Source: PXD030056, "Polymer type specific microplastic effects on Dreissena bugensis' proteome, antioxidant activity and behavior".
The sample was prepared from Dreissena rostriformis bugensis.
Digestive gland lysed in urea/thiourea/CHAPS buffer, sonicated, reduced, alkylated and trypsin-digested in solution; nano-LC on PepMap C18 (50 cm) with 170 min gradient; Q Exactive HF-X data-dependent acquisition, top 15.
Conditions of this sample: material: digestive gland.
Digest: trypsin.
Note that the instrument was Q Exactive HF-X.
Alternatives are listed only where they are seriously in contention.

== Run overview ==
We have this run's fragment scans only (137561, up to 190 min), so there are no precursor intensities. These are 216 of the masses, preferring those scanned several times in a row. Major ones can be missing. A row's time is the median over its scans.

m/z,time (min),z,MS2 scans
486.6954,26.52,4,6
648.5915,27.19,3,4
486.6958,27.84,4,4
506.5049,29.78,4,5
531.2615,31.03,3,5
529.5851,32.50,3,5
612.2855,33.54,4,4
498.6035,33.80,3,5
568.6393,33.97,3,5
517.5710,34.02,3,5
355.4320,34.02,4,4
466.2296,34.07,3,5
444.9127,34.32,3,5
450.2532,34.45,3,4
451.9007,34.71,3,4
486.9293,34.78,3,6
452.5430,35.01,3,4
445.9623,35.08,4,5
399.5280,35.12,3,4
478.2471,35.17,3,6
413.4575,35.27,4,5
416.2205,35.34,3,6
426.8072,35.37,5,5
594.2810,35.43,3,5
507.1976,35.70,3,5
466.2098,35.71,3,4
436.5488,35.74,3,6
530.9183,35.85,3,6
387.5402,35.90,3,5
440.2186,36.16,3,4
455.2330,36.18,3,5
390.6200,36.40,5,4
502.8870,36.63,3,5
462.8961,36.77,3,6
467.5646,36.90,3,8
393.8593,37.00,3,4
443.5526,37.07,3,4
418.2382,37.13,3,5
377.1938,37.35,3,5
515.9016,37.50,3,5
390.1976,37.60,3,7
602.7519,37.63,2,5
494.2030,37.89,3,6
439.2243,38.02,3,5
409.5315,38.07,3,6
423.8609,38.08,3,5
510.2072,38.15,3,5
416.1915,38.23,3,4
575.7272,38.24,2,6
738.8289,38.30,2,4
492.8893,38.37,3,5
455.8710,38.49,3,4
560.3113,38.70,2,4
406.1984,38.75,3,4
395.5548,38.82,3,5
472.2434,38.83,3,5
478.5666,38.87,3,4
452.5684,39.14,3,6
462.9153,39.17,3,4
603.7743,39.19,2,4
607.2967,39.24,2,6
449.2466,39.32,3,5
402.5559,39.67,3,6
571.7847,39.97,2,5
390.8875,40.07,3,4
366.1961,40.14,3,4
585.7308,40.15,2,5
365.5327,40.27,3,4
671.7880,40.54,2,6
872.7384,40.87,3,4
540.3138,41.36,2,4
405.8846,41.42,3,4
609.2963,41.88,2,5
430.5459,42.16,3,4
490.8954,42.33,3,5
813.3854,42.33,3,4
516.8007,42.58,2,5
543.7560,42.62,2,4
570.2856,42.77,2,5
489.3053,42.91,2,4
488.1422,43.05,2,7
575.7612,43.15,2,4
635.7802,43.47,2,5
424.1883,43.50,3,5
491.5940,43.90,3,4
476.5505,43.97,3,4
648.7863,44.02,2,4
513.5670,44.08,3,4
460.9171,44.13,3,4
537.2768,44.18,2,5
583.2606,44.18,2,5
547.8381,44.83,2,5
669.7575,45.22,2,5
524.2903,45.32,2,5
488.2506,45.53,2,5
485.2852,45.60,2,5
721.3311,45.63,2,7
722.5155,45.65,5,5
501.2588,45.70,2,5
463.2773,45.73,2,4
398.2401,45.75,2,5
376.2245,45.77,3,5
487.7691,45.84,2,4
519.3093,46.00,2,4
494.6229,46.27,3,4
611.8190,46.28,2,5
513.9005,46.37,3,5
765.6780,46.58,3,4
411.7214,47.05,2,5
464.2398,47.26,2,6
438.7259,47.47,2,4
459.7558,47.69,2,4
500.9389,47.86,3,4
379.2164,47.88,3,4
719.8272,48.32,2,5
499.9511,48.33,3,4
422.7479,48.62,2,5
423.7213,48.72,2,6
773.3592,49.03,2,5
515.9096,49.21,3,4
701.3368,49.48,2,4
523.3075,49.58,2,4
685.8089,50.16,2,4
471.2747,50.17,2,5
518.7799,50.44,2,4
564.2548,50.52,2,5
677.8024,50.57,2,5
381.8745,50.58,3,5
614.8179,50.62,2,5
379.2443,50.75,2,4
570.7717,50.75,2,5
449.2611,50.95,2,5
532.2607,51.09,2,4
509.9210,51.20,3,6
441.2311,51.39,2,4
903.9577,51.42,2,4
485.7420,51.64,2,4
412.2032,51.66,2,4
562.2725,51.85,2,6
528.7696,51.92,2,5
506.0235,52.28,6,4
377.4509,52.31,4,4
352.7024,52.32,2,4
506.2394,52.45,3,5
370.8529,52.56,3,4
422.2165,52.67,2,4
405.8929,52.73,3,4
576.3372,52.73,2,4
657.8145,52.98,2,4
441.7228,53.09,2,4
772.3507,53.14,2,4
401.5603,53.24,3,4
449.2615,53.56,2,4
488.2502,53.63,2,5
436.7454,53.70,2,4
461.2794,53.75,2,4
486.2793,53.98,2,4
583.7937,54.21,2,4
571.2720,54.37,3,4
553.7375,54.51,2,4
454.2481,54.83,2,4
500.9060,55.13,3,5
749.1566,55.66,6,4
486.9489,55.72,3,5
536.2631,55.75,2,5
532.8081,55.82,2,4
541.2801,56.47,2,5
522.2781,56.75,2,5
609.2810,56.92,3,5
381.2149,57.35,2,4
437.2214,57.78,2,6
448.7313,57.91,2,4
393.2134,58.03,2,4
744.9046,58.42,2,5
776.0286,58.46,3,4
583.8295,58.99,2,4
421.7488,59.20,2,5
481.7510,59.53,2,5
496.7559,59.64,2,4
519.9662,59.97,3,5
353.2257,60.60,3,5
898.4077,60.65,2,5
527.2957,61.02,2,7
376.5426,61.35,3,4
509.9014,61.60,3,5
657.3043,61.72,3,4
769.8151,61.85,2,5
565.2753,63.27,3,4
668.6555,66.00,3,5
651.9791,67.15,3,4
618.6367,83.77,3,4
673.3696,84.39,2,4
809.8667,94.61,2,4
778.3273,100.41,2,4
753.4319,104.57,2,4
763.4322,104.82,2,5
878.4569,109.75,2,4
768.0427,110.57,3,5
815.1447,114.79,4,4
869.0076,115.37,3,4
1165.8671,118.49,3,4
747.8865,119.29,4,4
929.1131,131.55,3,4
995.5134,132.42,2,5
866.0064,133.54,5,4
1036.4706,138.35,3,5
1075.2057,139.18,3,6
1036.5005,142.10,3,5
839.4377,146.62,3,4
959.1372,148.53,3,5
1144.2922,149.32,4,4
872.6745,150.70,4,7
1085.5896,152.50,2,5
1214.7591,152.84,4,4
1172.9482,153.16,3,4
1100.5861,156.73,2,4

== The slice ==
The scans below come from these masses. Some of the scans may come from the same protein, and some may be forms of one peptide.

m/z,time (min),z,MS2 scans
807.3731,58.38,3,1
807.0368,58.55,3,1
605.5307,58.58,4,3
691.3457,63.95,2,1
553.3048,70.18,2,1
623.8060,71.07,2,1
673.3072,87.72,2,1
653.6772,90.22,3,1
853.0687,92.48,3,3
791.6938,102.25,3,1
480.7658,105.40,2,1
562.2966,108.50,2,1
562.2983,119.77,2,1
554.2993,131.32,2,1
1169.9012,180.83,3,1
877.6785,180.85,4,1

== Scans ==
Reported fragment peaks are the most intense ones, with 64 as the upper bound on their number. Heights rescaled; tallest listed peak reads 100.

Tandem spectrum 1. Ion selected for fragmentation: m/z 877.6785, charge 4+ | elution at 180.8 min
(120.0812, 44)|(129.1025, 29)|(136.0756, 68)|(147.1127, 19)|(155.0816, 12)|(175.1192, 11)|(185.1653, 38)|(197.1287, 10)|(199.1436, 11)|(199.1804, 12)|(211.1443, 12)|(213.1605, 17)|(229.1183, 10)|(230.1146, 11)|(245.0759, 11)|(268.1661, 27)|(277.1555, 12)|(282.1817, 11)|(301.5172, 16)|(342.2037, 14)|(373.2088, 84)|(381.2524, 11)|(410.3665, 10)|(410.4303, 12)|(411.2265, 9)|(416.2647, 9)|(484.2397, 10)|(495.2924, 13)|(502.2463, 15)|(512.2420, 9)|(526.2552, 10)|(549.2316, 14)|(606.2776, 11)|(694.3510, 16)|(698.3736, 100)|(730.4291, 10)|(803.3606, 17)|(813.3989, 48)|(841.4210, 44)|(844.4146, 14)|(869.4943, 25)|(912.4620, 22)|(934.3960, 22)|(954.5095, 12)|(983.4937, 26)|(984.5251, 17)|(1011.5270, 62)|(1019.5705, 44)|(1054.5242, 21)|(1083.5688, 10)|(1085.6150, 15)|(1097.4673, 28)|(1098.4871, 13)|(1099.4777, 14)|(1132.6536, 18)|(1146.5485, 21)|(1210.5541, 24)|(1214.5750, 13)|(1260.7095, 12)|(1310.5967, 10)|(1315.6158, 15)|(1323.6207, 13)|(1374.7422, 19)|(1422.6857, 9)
Peak annotations:
y1 147.1127
y3 373.2088
y4 502.2463
y6 698.3736
y7 813.3989
y8 912.4620
y9 983.4937
y10 1054.5242
y11 1214.5750
y12 1315.6158
b2 213.1605
b4 381.2524
b10 1146.5485
b12 1422.6857
y1-18 129.1025
y4-18 484.2397
a2 185.1653
VPA internal 268.1661
PAL internal 282.1817
LID internal 342.2037
PALE internal 411.2265
imm(Y) 136.0756
Peptide candidates:
- LVPALEDNYMYLLIDEATQTC[+57.0215]AAVDPVEPEK, probable

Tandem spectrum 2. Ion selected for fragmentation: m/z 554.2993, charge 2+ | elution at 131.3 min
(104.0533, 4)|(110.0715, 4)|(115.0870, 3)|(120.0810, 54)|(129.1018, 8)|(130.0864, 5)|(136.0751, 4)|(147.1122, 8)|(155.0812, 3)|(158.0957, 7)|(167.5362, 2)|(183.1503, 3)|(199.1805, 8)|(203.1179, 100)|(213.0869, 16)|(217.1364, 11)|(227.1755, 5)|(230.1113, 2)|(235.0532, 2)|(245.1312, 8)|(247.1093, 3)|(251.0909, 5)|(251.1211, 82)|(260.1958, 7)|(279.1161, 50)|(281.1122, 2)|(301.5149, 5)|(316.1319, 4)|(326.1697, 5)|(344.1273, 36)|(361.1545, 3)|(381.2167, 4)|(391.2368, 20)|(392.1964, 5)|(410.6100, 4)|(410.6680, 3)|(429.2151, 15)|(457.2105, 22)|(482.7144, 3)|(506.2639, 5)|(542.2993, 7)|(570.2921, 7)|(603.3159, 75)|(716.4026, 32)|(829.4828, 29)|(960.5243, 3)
Peak annotations:
y1 147.1122
y2 260.1958
y3 391.2368
y4 506.2639
y5 603.3159
y6 716.4026
y7 829.4828
y8 960.5243
b2 279.1161
b3 392.1964
y1-18 129.1018
y1-17 130.0864
a2 251.1211
IL-28 internal 199.1805
PD internal 213.0869
MI-28 internal 217.1364
IL internal 227.1755
MI internal 245.1312
LPD internal 326.1697
PDM internal 344.1273
LPDM internal 457.2105
imm(M) 104.0533
imm(F) 120.0810
Peptide candidates:
- FMILPDMLK, secure

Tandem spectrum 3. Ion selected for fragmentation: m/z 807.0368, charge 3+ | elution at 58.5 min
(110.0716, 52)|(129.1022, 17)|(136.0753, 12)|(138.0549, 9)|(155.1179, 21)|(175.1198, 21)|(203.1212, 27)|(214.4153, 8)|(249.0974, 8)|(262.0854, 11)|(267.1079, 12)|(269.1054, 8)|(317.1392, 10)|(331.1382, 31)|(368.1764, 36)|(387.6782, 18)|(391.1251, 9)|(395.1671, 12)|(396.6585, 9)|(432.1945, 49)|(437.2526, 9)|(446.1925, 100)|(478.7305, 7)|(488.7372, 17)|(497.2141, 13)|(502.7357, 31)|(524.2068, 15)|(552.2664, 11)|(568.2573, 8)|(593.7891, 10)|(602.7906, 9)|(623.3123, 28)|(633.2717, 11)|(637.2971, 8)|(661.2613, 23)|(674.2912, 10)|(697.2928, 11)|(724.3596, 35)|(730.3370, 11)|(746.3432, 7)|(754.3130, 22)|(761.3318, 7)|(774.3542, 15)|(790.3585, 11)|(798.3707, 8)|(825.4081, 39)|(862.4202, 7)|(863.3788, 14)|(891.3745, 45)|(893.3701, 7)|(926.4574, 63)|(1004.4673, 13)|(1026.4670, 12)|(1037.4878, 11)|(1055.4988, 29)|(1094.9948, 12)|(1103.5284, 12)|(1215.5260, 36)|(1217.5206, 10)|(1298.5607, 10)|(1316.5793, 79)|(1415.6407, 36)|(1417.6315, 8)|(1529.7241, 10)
Peak annotations:
y1 175.1198
y3 437.2526
y5 623.3123
y6 724.3596
y7 825.4081
y8 926.4574
y9 1055.4988
y10 1215.5260
y11 1316.5793
y12 1415.6407
y18(2+) 1026.4670
y19(2+) 1094.9948
y19(3+) 730.3370
b3 368.1764
b4 497.2141
b5 568.2573
b6 697.2928
b7 754.3130
b8 891.3745
b8(2+) 446.1925
b9 1004.4673
b9(2+) 502.7357
b10 1103.5284
b10(2+) 552.2664
b11(2+) 602.7906
y9-18 1037.4878
y11-18 1298.5607
b11-18(2+) 593.7891
a2 203.1212
a8 863.3788
HE-18 internal 249.0974
TC[+57.0215] internal 262.0854
HE internal 267.1079
MH internal 269.1054
TC[+57.0215]E internal 391.1251
AEGH internal 395.1671
imm(H) 110.0716
imm(Y) 136.0753
Peptide candidates:
- VMHEAEGHIVTC[+57.0215]ETTTGEVYR, secure

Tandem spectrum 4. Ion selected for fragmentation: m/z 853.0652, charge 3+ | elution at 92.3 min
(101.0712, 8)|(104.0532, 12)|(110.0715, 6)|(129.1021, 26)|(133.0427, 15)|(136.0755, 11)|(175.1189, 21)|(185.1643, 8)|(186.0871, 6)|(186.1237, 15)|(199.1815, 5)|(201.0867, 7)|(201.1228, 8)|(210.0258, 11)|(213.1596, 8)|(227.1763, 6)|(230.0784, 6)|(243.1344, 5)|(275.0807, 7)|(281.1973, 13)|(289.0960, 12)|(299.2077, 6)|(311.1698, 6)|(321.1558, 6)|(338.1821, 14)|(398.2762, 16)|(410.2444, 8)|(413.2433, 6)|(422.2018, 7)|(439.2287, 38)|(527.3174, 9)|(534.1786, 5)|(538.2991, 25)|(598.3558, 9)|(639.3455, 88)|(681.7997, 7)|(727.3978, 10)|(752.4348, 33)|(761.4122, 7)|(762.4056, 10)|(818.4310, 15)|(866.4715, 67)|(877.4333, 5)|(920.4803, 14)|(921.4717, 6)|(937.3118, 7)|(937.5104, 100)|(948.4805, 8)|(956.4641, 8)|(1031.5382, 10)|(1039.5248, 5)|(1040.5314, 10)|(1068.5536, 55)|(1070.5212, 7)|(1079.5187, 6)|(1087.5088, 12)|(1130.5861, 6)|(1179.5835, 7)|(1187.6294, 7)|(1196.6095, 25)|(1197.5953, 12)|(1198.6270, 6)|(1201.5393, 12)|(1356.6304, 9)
Peak annotations:
y1 175.1189
y2 338.1821
y3 439.2287
y4 538.2991
y5 639.3455
y6 752.4348
y7 866.4715
y8 937.5104
y9 1068.5536
y10 1196.6095
y11 1356.6304
b2 186.1237
b3 299.2077
b4 398.2762
b5 527.3174
b6 598.3558
b7 727.3978
b9 956.4641
b10 1087.5088
y2-17 321.1558
y3-17 422.2018
y5-18(2+) 311.1698
y8-17 920.4803
y10-17 1179.5835
b3-18 281.1973
LV-28 internal 185.1643
AN internal 186.0871
EA internal 201.0867
TV internal 201.1228
LV internal 213.1596
DN internal 230.0784
NC[+57.0215] internal 275.0807
C[+57.0215]Q internal 289.0960
MNC[+57.0215]Q internal 534.1786
imm(Q) 101.0712
imm(M) 104.0532
imm(C(cam)) 133.0427
imm(Y) 136.0755
Peptide candidates:
- GKLVEAEDNMNC[+57.0215]QMANITVTYR, secure

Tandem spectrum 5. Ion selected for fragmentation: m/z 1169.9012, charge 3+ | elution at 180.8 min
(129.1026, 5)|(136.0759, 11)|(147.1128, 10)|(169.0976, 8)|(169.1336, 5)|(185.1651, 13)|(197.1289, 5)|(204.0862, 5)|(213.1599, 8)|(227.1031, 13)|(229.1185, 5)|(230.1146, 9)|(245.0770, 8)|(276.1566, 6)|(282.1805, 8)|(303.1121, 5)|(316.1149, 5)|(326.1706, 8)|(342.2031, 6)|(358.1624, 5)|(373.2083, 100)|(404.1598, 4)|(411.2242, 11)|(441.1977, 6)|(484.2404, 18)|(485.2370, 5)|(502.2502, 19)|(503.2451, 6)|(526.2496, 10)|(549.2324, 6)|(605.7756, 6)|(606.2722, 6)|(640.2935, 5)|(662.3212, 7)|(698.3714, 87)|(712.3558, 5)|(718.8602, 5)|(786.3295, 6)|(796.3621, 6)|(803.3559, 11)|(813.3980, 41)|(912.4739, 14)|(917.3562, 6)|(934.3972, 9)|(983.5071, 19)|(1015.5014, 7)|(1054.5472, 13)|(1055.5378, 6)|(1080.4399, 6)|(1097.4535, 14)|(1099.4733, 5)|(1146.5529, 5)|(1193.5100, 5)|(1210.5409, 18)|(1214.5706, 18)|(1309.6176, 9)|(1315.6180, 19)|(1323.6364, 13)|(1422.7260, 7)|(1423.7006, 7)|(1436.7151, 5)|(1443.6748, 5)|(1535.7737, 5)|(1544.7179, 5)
Same neutral mass as scan 1, at another charge and at about the same time. Recurring here: that scan's y4, y6, y7, y8, y9, y10, y11 and y12.
Peak annotations:
y1 147.1128
y2 276.1566
y3 373.2083
y4 502.2502
y6 698.3714
y7 813.3980
y8 912.4739
y9 983.5071
y10 1054.5472
y11 1214.5706
y12 1315.6180
y13 1443.6748
y14 1544.7179
b2 213.1599
b9 1015.5014
b10 1146.5529
b11 1309.6176
b13 1535.7737
y1-18 129.1026
y4-18 484.2404
y7-17 796.3621
a2 185.1651
PA internal 169.0976
VP-28 internal 169.1336
VP internal 197.1289
EP internal 227.1031
ID internal 229.1185
TQ internal 230.1146
ED internal 245.0770
PAL internal 282.1805
C[+57.0215]AA internal 303.1121
DEA internal 316.1149
PVE internal 326.1706
LID internal 342.2031
LED internal 358.1624
TC[+57.0215]AA internal 404.1598
PALE internal 411.2242
DPVE internal 441.1977
PALED internal 526.2496
PALEDN internal 640.2935
imm(Y) 136.0759
Peptide candidates:
- LVPALEDNYMYLLIDEATQTC[+57.0215]AAVDPVEPEK, secure

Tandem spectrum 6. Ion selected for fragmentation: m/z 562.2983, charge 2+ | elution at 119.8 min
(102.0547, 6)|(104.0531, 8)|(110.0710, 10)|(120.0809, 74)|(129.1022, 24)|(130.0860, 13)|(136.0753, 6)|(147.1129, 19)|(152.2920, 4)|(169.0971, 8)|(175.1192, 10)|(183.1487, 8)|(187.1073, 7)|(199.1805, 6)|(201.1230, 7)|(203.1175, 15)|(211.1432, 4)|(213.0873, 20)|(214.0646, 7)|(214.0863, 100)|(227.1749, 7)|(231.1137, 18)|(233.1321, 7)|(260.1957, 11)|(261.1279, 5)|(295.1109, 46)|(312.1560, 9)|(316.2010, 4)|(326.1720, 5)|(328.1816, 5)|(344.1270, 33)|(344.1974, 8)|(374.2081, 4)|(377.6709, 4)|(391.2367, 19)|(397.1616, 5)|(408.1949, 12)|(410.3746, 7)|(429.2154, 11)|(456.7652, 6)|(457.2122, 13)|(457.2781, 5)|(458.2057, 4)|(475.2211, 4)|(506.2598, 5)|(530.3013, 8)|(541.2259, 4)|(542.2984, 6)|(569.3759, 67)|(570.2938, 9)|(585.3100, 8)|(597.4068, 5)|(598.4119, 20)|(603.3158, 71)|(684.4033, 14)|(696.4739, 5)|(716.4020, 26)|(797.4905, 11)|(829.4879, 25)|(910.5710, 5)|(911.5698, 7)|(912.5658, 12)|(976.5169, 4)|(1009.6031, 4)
Against scan 2, the neutral mass is about 16.00 Da heavier. The peaks in common include scan 2's y1, y2, y3, y4, y5, y6 and y7. Moved by the same mass: that scan's b2 to 295.1109, b3 to 408.1949, y8 to 976.5169.
Peak annotations:
y1 147.1129
y2 260.1957
y3 391.2367
y4 506.2598
y5 603.3158
y6 716.4020
y7 829.4879
y8 976.5169
b2 295.1109
b3 408.1949
y1-18 129.1022
y1-17 130.0860
y3-17 374.2081
y5-18 585.3100
b2-64 231.1137
b3-64 344.1974
b4-64 457.2781
precursor-64(2+) 530.3013
LPD internal 326.1720
PDM internal 344.1270
LPDM internal 457.2122
imm(M) 104.0531
imm(F) 120.0809
Peptide candidates:
- FM[+15.9949]ILPDMLK, secure
Apparently also in the isolation window: VDILDPALLR, charge 2, m/z 562.84; its peaks: y1 175.1192, y5 569.3759, y6 684.4033, y7 797.4905, y8 910.5710

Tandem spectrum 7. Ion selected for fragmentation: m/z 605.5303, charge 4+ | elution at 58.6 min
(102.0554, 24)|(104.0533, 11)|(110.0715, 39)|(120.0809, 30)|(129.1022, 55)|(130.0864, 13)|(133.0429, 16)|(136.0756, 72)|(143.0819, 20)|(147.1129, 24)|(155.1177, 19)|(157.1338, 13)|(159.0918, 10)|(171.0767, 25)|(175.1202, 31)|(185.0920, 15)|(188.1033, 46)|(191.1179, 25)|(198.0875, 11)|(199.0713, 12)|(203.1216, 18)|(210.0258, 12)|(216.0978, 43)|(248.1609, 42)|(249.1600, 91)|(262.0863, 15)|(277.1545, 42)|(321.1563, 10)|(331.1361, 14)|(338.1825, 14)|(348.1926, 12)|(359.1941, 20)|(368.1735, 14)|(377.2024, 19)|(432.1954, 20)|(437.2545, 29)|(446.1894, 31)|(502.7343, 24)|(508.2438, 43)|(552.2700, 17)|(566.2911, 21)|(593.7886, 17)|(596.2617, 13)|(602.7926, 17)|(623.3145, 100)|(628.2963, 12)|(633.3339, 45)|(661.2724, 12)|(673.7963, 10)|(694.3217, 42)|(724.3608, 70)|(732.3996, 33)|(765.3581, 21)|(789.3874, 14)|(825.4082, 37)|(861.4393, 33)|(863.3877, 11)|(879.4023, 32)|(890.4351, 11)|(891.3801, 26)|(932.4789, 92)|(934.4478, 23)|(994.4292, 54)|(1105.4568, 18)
The same neutral mass as scan 3, at another charge and at about the same time. Shared peaks include scan 3's b9(2+), b10(2+), b11(2+), y1, y3, y5, y6 and y7.
Peak annotations:
y1 175.1202
y2 338.1825
y3 437.2545
y4 566.2911
y5 623.3145
y6 724.3608
y7 825.4082
b3 368.1735
b8 891.3801
b8(2+) 446.1894
b9(2+) 502.7343
b10(2+) 552.2700
b11(2+) 602.7926
y2-17 321.1563
b11-18(2+) 593.7886
b12-18(2+) 673.7963
a2 203.1216
a8 863.3877
imm(E) 102.0554
imm(M) 104.0533
imm(H) 110.0715
imm(C(cam)) 133.0429
imm(Y) 136.0756
Peptide candidates:
- VMHEAEGHIVTC[+57.0215]ETTTGEVYR, secure
Apparently also in the isolation window: YLAEVSQATAR, charge 2, m/z 604.82; its peaks: b2 277.1545, b3 348.1926, y6 633.3339, y7 732.3996, y8 861.4393, y9 932.4789

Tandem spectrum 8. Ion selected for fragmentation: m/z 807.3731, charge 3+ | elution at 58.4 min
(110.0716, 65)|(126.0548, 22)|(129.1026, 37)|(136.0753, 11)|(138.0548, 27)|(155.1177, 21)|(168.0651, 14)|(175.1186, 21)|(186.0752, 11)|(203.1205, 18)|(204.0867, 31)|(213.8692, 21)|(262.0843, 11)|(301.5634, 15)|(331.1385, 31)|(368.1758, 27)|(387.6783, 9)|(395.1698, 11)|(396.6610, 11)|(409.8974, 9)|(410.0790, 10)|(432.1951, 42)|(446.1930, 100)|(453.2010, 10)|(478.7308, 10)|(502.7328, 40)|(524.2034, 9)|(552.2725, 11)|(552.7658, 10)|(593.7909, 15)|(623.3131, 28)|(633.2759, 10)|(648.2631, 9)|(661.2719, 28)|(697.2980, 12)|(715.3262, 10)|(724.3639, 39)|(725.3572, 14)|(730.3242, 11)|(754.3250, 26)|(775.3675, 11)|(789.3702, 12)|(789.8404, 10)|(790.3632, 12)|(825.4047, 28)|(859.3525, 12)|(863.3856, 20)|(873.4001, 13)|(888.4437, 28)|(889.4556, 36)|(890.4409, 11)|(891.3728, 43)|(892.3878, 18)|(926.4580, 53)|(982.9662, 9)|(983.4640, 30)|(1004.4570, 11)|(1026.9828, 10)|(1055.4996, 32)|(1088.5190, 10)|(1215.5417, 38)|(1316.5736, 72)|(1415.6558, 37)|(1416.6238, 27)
Peak annotations:
y1 175.1186
y5 623.3131
y6 724.3639
y7 825.4047
y8 926.4580
y9 1055.4996
y10 1215.5417
y11 1316.5736
y12 1415.6558
b3 368.1758
b6 697.2980
b7 754.3250
b8 891.3728
b8(2+) 446.1930
b9 1004.4570
b9(2+) 502.7328
b10(2+) 552.2725
b11-18(2+) 593.7909
a2 203.1205
a8 863.3856
TC[+57.0215] internal 262.0843
AEGH internal 395.1698
imm(H) 110.0716
imm(Y) 136.0753
Peptide candidates:
- VMHEAEGHIVTC[+57.0215]ETTTGEVYR at M+1, secure

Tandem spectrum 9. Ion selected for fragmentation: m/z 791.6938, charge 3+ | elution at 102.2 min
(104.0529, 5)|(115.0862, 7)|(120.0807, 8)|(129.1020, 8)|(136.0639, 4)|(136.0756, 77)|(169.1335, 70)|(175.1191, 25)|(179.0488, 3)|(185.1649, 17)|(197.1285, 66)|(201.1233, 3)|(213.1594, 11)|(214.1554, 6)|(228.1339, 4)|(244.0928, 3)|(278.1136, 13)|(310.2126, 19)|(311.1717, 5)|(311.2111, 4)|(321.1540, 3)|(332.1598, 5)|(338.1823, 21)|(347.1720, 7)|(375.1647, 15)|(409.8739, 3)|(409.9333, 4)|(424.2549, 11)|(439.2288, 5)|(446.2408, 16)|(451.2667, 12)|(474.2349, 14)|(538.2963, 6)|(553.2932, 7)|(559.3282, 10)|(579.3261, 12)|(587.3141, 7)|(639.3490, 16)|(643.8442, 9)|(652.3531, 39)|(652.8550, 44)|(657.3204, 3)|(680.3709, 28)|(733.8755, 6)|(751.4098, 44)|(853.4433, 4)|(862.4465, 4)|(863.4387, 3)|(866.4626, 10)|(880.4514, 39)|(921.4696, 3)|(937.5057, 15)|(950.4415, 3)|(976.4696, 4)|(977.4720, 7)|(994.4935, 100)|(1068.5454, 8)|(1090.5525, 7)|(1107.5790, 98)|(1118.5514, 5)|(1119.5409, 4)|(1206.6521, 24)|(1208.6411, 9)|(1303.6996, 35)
Peak annotations:
y1 175.1191
y2 338.1823
y3 439.2288
y4 538.2963
y5 639.3490
y7 866.4626
y8 937.5057
y9 1068.5454
b2 213.1594
y2-17 321.1540
y5-18(2+) 311.1717
a2 185.1649
imm(M) 104.0529
imm(Y) 136.0756
Peptide candidates:
- LVEAEDNMNC[+57.0215]QMANITVTYR at M+1, probable

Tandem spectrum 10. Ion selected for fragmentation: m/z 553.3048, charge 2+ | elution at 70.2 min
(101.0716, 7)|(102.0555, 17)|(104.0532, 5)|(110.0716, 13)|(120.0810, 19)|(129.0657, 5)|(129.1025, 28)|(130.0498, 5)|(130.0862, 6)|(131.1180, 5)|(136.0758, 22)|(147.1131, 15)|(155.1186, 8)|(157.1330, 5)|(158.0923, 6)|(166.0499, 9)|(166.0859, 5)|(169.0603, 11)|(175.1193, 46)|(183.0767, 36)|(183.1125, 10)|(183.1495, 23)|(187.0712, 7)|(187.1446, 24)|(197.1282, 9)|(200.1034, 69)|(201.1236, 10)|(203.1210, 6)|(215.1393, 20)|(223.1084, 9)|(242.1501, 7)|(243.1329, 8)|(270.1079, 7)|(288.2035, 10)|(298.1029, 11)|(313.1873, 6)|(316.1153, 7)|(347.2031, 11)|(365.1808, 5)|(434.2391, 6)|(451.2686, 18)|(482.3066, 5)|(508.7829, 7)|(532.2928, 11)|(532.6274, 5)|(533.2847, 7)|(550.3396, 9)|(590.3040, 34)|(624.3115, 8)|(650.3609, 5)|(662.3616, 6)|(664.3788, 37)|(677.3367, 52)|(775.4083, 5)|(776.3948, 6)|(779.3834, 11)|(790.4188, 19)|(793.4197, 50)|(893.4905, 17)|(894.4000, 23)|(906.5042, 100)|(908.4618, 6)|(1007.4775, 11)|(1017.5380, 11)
Peak annotations:
y1 175.1193
y2 288.2035
y3 451.2686
y4 550.3396
y5 664.3788
y6 793.4197
y7 906.5042
b2 200.1034
b3 313.1873
y1-17 158.0923
y3-17 434.2391
y6-18 775.4083
y6-17 776.3948
y8-17 1017.5380
y8-18(2+) 508.7829
b2-17 183.0767
LE-28 internal 215.1393
QL internal 242.1501
LE internal 243.1329
imm(Q) 101.0716
imm(E) 102.0555
imm(Y) 136.0758
Peptide candidates:
- AQLENVYIR, secure

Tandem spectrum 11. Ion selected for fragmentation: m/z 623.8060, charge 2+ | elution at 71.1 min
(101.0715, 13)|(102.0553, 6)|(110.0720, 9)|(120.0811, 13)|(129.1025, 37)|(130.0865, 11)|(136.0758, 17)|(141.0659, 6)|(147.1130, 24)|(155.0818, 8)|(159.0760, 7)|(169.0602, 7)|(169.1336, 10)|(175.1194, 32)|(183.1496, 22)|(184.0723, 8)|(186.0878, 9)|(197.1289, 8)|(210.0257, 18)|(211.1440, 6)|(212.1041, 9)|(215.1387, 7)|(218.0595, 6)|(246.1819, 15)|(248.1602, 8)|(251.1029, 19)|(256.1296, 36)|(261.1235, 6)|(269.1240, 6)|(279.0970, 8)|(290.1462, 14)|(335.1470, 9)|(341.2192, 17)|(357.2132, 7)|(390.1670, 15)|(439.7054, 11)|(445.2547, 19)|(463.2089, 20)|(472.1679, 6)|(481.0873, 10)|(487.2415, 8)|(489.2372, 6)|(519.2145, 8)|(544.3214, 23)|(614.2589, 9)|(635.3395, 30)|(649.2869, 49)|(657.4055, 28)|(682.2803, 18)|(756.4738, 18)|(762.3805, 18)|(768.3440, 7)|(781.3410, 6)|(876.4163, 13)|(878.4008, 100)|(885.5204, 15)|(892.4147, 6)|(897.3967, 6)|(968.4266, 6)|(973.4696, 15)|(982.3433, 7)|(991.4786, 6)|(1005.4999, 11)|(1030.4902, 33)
Peak annotations:
y1 175.1194
y2 290.1462
y5 519.2145
y6 682.2803
y7 781.3410
y8 878.4008
y8(2+) 439.7054
y9 991.4786
b2 159.0760
b3 256.1296
y9-18 973.4696
y9-18(2+) 487.2415
b2-18 141.0659
imm(Y) 136.0758
Peptide candidates:
- TGPLPVYGGDDR, secure

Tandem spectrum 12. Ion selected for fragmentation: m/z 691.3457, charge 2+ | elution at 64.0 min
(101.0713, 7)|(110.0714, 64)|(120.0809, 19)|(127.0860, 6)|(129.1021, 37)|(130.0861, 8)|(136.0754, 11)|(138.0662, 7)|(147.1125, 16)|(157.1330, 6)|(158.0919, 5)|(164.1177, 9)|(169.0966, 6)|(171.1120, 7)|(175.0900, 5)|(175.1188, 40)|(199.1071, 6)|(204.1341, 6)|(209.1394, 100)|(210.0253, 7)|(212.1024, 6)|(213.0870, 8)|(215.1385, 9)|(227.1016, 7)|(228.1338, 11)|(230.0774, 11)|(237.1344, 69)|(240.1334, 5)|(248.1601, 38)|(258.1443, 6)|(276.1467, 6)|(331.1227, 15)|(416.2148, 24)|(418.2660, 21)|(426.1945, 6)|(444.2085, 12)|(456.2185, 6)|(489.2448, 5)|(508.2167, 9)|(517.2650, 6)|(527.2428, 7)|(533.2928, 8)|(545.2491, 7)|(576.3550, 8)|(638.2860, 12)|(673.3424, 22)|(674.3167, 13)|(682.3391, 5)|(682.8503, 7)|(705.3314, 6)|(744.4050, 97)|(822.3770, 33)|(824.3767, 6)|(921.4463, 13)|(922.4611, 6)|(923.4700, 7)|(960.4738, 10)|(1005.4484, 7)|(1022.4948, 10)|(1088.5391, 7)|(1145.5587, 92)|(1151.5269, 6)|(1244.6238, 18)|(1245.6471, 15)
Peak annotations:
y1 175.1188
y6 744.4050
y8 960.4738
y10 1088.5391
y11 1145.5587
y12 1244.6238
b2 237.1344
b7 638.2860
y1-17 158.0919
b3-18 276.1467
a2 209.1394
precursor-18(2+) 682.3391
DP internal 213.0870
imm(H) 110.0714
Peptide candidates:
- HVGGATDPIEVMR, secure

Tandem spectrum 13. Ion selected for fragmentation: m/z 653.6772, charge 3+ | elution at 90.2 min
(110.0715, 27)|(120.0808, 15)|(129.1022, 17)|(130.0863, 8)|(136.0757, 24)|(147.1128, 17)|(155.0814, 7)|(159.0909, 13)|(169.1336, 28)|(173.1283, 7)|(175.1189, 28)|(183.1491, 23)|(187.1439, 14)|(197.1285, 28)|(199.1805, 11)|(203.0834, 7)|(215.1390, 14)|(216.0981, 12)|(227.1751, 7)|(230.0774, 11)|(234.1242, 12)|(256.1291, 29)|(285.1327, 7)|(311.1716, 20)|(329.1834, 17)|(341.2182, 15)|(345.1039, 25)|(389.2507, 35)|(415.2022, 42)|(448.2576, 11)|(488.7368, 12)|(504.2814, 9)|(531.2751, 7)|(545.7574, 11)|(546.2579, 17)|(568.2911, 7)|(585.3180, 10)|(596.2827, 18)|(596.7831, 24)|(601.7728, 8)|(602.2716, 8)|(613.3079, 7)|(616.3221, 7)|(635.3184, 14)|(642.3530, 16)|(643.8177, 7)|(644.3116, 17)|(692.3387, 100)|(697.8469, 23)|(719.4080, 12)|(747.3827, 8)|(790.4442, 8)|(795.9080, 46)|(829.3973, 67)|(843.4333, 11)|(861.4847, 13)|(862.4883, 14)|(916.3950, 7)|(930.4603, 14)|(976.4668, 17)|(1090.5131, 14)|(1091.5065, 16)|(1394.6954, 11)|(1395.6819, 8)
Relative to scan 11, the neutral mass is about 712.41 Da heavier. The peaks in common include that scan's b3. Moved by the same mass, divided by the ion's charge: scan 11's y6 to 1394.6954 (y13 here), y8(2+) to 795.9080 (y15(2+) here).
Peak annotations:
y1 147.1128
y12(2+) 616.3221
y13 1394.6954
y13(2+) 697.8469
y14(2+) 747.3827
y15(2+) 795.9080
b3 256.1291
y1-18 129.1022
y1-17 130.0863
b5-18 448.2576
imm(Y) 136.0757
Peptide candidates:
- TGPLPVYGGDDRIGALTEK, probable

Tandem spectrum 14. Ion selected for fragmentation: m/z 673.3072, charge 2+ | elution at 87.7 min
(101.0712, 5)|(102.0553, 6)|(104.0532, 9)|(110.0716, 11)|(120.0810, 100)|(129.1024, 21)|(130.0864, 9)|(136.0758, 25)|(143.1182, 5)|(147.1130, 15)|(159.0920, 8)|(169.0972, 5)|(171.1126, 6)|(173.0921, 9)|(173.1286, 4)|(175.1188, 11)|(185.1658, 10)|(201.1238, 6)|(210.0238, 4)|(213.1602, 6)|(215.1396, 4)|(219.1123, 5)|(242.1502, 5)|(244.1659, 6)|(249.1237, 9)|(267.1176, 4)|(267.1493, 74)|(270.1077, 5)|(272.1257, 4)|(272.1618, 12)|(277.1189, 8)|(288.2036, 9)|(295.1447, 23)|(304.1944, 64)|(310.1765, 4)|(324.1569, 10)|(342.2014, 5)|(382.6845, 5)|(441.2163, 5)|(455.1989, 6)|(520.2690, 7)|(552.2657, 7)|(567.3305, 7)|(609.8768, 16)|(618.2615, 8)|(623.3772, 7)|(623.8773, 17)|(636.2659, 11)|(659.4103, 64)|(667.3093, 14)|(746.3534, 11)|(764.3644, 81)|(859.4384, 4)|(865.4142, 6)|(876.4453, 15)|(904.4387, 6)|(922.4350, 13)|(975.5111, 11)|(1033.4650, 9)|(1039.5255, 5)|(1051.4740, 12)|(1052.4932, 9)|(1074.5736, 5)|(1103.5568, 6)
Peak annotations:
y1 147.1130
y2 310.1765
y3 441.2163
y5 667.3093
y6 764.3644
y6(2+) 382.6845
y7 865.4142
y8 922.4350
y9 1051.4740
b2 295.1447
y1-18 129.1024
y1-17 130.0864
y6-18 746.3534
y9-18 1033.4650
a2 267.1493
FE-28 internal 249.1237
FE internal 277.1189
PPE internal 324.1569
PPEM internal 455.1989
PPEMY internal 618.2615
imm(E) 102.0553
imm(M) 104.0532
imm(F) 120.0810
imm(Y) 136.0758
Peptide candidates:
- FFEGTPPEMYK, secure

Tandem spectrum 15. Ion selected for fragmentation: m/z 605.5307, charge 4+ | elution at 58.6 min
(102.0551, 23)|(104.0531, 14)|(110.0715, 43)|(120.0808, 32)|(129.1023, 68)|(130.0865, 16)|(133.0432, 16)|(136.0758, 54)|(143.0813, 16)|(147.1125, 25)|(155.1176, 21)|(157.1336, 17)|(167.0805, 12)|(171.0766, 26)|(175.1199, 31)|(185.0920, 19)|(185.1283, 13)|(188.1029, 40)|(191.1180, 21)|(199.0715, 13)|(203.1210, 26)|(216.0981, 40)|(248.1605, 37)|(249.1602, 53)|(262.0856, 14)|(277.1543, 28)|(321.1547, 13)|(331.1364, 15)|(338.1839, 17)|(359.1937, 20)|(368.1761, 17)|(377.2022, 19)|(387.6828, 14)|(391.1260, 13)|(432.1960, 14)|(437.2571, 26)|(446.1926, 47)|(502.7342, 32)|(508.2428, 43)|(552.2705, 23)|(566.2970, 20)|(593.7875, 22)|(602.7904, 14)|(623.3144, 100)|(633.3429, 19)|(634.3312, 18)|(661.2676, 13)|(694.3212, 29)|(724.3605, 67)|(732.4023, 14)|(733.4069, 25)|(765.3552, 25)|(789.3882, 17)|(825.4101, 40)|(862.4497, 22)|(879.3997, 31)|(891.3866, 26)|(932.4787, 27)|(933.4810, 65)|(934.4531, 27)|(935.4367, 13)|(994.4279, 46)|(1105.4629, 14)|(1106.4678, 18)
Same precursor as scan 7 and at about the same time. Shared peaks include scan 7's b11(2+), y1, y2, y3, y4, y5, y6 and y7.
Peak annotations:
y1 175.1199
y2 338.1839
y3 437.2571
y4 566.2970
y5 623.3144
y6 724.3605
y7 825.4101
b3 368.1761
b8 891.3866
b8(2+) 446.1926
b9(2+) 502.7342
b10(2+) 552.2705
b11(2+) 602.7904
y2-17 321.1547
b11-18(2+) 593.7875
a2 203.1210
TC[+57.0215]E internal 391.1260
imm(E) 102.0551
imm(M) 104.0531
imm(H) 110.0715
imm(C(cam)) 133.0432
imm(Y) 136.0758
Peptide candidates:
- VMHEAEGHIVTC[+57.0215]ETTTGEVYR, secure

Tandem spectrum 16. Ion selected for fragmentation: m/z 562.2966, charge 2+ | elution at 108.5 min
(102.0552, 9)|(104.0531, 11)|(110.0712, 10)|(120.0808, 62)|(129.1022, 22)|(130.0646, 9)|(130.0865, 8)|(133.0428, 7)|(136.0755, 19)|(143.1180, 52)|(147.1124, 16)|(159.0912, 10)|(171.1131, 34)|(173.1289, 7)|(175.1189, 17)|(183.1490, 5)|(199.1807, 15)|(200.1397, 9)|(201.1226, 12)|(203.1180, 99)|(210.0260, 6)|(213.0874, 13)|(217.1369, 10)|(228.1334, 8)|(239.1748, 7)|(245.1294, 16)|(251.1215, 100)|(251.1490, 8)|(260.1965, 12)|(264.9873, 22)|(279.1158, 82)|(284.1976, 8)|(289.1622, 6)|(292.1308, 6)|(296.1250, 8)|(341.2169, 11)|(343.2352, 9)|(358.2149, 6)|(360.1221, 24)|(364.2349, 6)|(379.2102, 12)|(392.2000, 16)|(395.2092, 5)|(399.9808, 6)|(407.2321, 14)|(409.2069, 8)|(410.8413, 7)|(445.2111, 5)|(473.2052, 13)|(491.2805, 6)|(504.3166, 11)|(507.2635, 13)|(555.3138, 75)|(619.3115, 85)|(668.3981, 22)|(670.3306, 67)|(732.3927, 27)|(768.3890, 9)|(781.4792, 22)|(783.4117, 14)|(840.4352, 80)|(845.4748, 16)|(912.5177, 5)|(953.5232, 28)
Against scan 2, the neutral mass is about 15.99 Da heavier. Shared peaks include scan 2's b2, b3, y1 and y2. Moved by the same mass: scan 2's y3 to 407.2321, y5 to 619.3115, y6 to 732.3927, y7 to 845.4748.
Peak annotations:
y1 147.1124
y2 260.1965
y3 407.2321
y5 619.3115
y6 732.3927
y7 845.4748
b2 279.1158
b3 392.2000
y1-18 129.1022
y1-17 130.0865
y3-64 343.2352
y5-64 555.3138
y6-64 668.3981
y7-64 781.4792
y8-64 912.5177
a2 251.1215
MIL internal 358.2149
PDM[+15.9949] internal 360.1221
LPDM[+15.9949] internal 473.2052
imm(M) 104.0531
imm(F) 120.0808
Peptide candidates:
- FMILPDM[+15.9949]LK, secure

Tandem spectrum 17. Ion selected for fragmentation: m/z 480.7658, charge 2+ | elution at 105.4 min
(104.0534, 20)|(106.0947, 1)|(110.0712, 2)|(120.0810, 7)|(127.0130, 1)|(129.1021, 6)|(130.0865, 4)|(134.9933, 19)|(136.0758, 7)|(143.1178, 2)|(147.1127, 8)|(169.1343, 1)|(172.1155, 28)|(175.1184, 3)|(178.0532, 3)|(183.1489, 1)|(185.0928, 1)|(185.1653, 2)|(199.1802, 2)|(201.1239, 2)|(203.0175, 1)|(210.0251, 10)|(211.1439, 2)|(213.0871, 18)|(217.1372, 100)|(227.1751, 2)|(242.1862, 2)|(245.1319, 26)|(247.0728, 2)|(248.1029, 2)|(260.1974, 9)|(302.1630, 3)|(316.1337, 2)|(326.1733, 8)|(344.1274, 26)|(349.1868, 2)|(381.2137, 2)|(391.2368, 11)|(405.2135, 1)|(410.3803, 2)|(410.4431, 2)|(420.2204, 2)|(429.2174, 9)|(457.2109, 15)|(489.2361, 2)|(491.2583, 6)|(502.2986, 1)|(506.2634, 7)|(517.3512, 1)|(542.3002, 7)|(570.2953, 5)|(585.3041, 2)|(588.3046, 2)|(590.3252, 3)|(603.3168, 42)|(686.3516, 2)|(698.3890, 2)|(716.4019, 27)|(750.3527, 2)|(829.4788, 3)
Compared with scan 2, the neutral mass is about 147.07 Da lighter. The peaks in common include that scan's y1, y2, y3, y4, y5, y6 and y7. Shifted by that mass: that scan's b3 to 245.1319 (b2 here).
Peak annotations:
y1 147.1127
y2 260.1974
y3 391.2368
y4 506.2634
y5 603.3168
y5(2+) 302.1630
y6 716.4019
y7 829.4788
b2 245.1319
b5 570.2953
y1-18 129.1021
y1-17 130.0865
y2-18 242.1862
y4-17 489.2361
y5-18 585.3041
y6-18 698.3890
a2 217.1372
a5 542.3002
LP-28 internal 183.1489
PD-28 internal 185.0928
IL-28 internal 199.1802
LP internal 211.1439
PD internal 213.0871
IL internal 227.1751
DM internal 247.0728
LPD internal 326.1733
PDM internal 344.1274
LPDM internal 457.2109
imm(M) 104.0534
Peptide candidates:
- MILPDMLK, secure

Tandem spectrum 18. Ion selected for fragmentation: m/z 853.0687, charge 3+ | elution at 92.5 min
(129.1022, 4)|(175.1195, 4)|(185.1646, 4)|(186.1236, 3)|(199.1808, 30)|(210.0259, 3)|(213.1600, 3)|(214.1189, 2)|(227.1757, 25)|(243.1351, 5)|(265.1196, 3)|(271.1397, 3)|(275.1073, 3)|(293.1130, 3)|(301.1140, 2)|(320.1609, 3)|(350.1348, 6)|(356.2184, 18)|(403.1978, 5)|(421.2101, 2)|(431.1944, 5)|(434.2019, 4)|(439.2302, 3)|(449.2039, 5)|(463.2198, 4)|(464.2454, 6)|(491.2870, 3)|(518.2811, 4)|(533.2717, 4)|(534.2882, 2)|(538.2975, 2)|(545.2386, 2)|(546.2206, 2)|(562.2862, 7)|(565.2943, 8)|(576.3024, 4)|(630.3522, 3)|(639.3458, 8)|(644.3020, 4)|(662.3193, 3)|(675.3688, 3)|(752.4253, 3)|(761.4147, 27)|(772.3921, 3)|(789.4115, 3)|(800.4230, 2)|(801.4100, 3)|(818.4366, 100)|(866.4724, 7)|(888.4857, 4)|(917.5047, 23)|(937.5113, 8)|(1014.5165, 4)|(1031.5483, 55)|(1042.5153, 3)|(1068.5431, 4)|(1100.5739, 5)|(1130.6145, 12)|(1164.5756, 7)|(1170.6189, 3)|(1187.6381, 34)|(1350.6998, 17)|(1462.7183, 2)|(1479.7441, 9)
Same precursor as scan 4 and at about the same time. Recurring here: scan 4's y1, y3, y4, y5, y6, y7, y8 and y9.
Peak annotations:
y1 175.1195
y3 439.2302
y4 538.2975
y5 639.3458
y6 752.4253
y7 866.4724
y8 937.5113
y9 1068.5431
b2 186.1236
Peptide candidates:
- GKLVEAEDNMNC[+57.0215]QMANITVTYR, probable

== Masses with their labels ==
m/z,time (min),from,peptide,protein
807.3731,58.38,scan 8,VMHEAEGHIVTC[+57.0215]ETTTGEVYR at M+1,Small nuclear ribonucleoprotein Sm D3 (A0A9D4LH31)
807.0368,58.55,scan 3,VMHEAEGHIVTC[+57.0215]ETTTGEVYR,Small nuclear ribonucleoprotein Sm D3 (A0A9D4LH31)
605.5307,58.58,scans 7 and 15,VMHEAEGHIVTC[+57.0215]ETTTGEVYR,Small nuclear ribonucleoprotein Sm D3 (A0A9D4LH31)
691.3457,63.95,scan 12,HVGGATDPIEVMR,hydroxyacylglutathione hydrolase (A0A9D4C9P0)
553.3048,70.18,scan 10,AQLENVYIR,Small nuclear ribonucleoprotein Sm D3 (A0A9D4LH31)
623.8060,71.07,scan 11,TGPLPVYGGDDR,hydroxyacylglutathione hydrolase (A0A9D4C9P0)
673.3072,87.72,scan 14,FFEGTPPEMYK,hydroxyacylglutathione hydrolase (A0A9D4C9P0)
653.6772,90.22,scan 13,TGPLPVYGGDDRIGALTEK,hydroxyacylglutathione hydrolase (A0A9D4C9P0)
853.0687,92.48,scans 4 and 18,GKLVEAEDNMNC[+57.0215]QMANITVTYR,Small nuclear ribonucleoprotein Sm D3 (A0A9D4LH31)
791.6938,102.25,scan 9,LVEAEDNMNC[+57.0215]QMANITVTYR at M+1,Small nuclear ribonucleoprotein Sm D3 (A0A9D4LH31)
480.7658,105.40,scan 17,MILPDMLK,Small nuclear ribonucleoprotein Sm D3 (A0A9D4LH31)
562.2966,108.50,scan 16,FMILPDM[+15.9949]LK,Small nuclear ribonucleoprotein Sm D3 (A0A9D4LH31)
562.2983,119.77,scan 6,FM[+15.9949]ILPDMLK,Small nuclear ribonucleoprotein Sm D3 (A0A9D4LH31)
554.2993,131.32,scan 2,FMILPDMLK,Small nuclear ribonucleoprotein Sm D3 (A0A9D4LH31)
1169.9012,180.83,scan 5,LVPALEDNYMYLLIDEATQTC[+57.0215]AAVDPVEPEK,hydroxyacylglutathione hydrolase (A0A9D4C9P0)
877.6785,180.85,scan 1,LVPALEDNYMYLLIDEATQTC[+57.0215]AAVDPVEPEK,hydroxyacylglutathione hydrolase (A0A9D4C9P0)

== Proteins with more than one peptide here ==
- Scans 1, 5, 11, 12, 13 and 14: 5 peptides of hydroxyacylglutathione hydrolase (DPMN_062995, A0A9D4C9P0, Dreissena polymorpha). These scans cover residues 35-65, 100-118, 172-182 and 263-275 of its 287 residues.
- Scans 2, 3, 4, 6, 7, 8, 9, 10, 15, 16, 17 and 18: 6 peptides of Small nuclear ribonucleoprotein Sm D3 (DPMN_100209, A0A9D4LH31, Dreissena polymorpha). These scans cover residues 9-51, 56-64 and 70-78 of its 128 residues.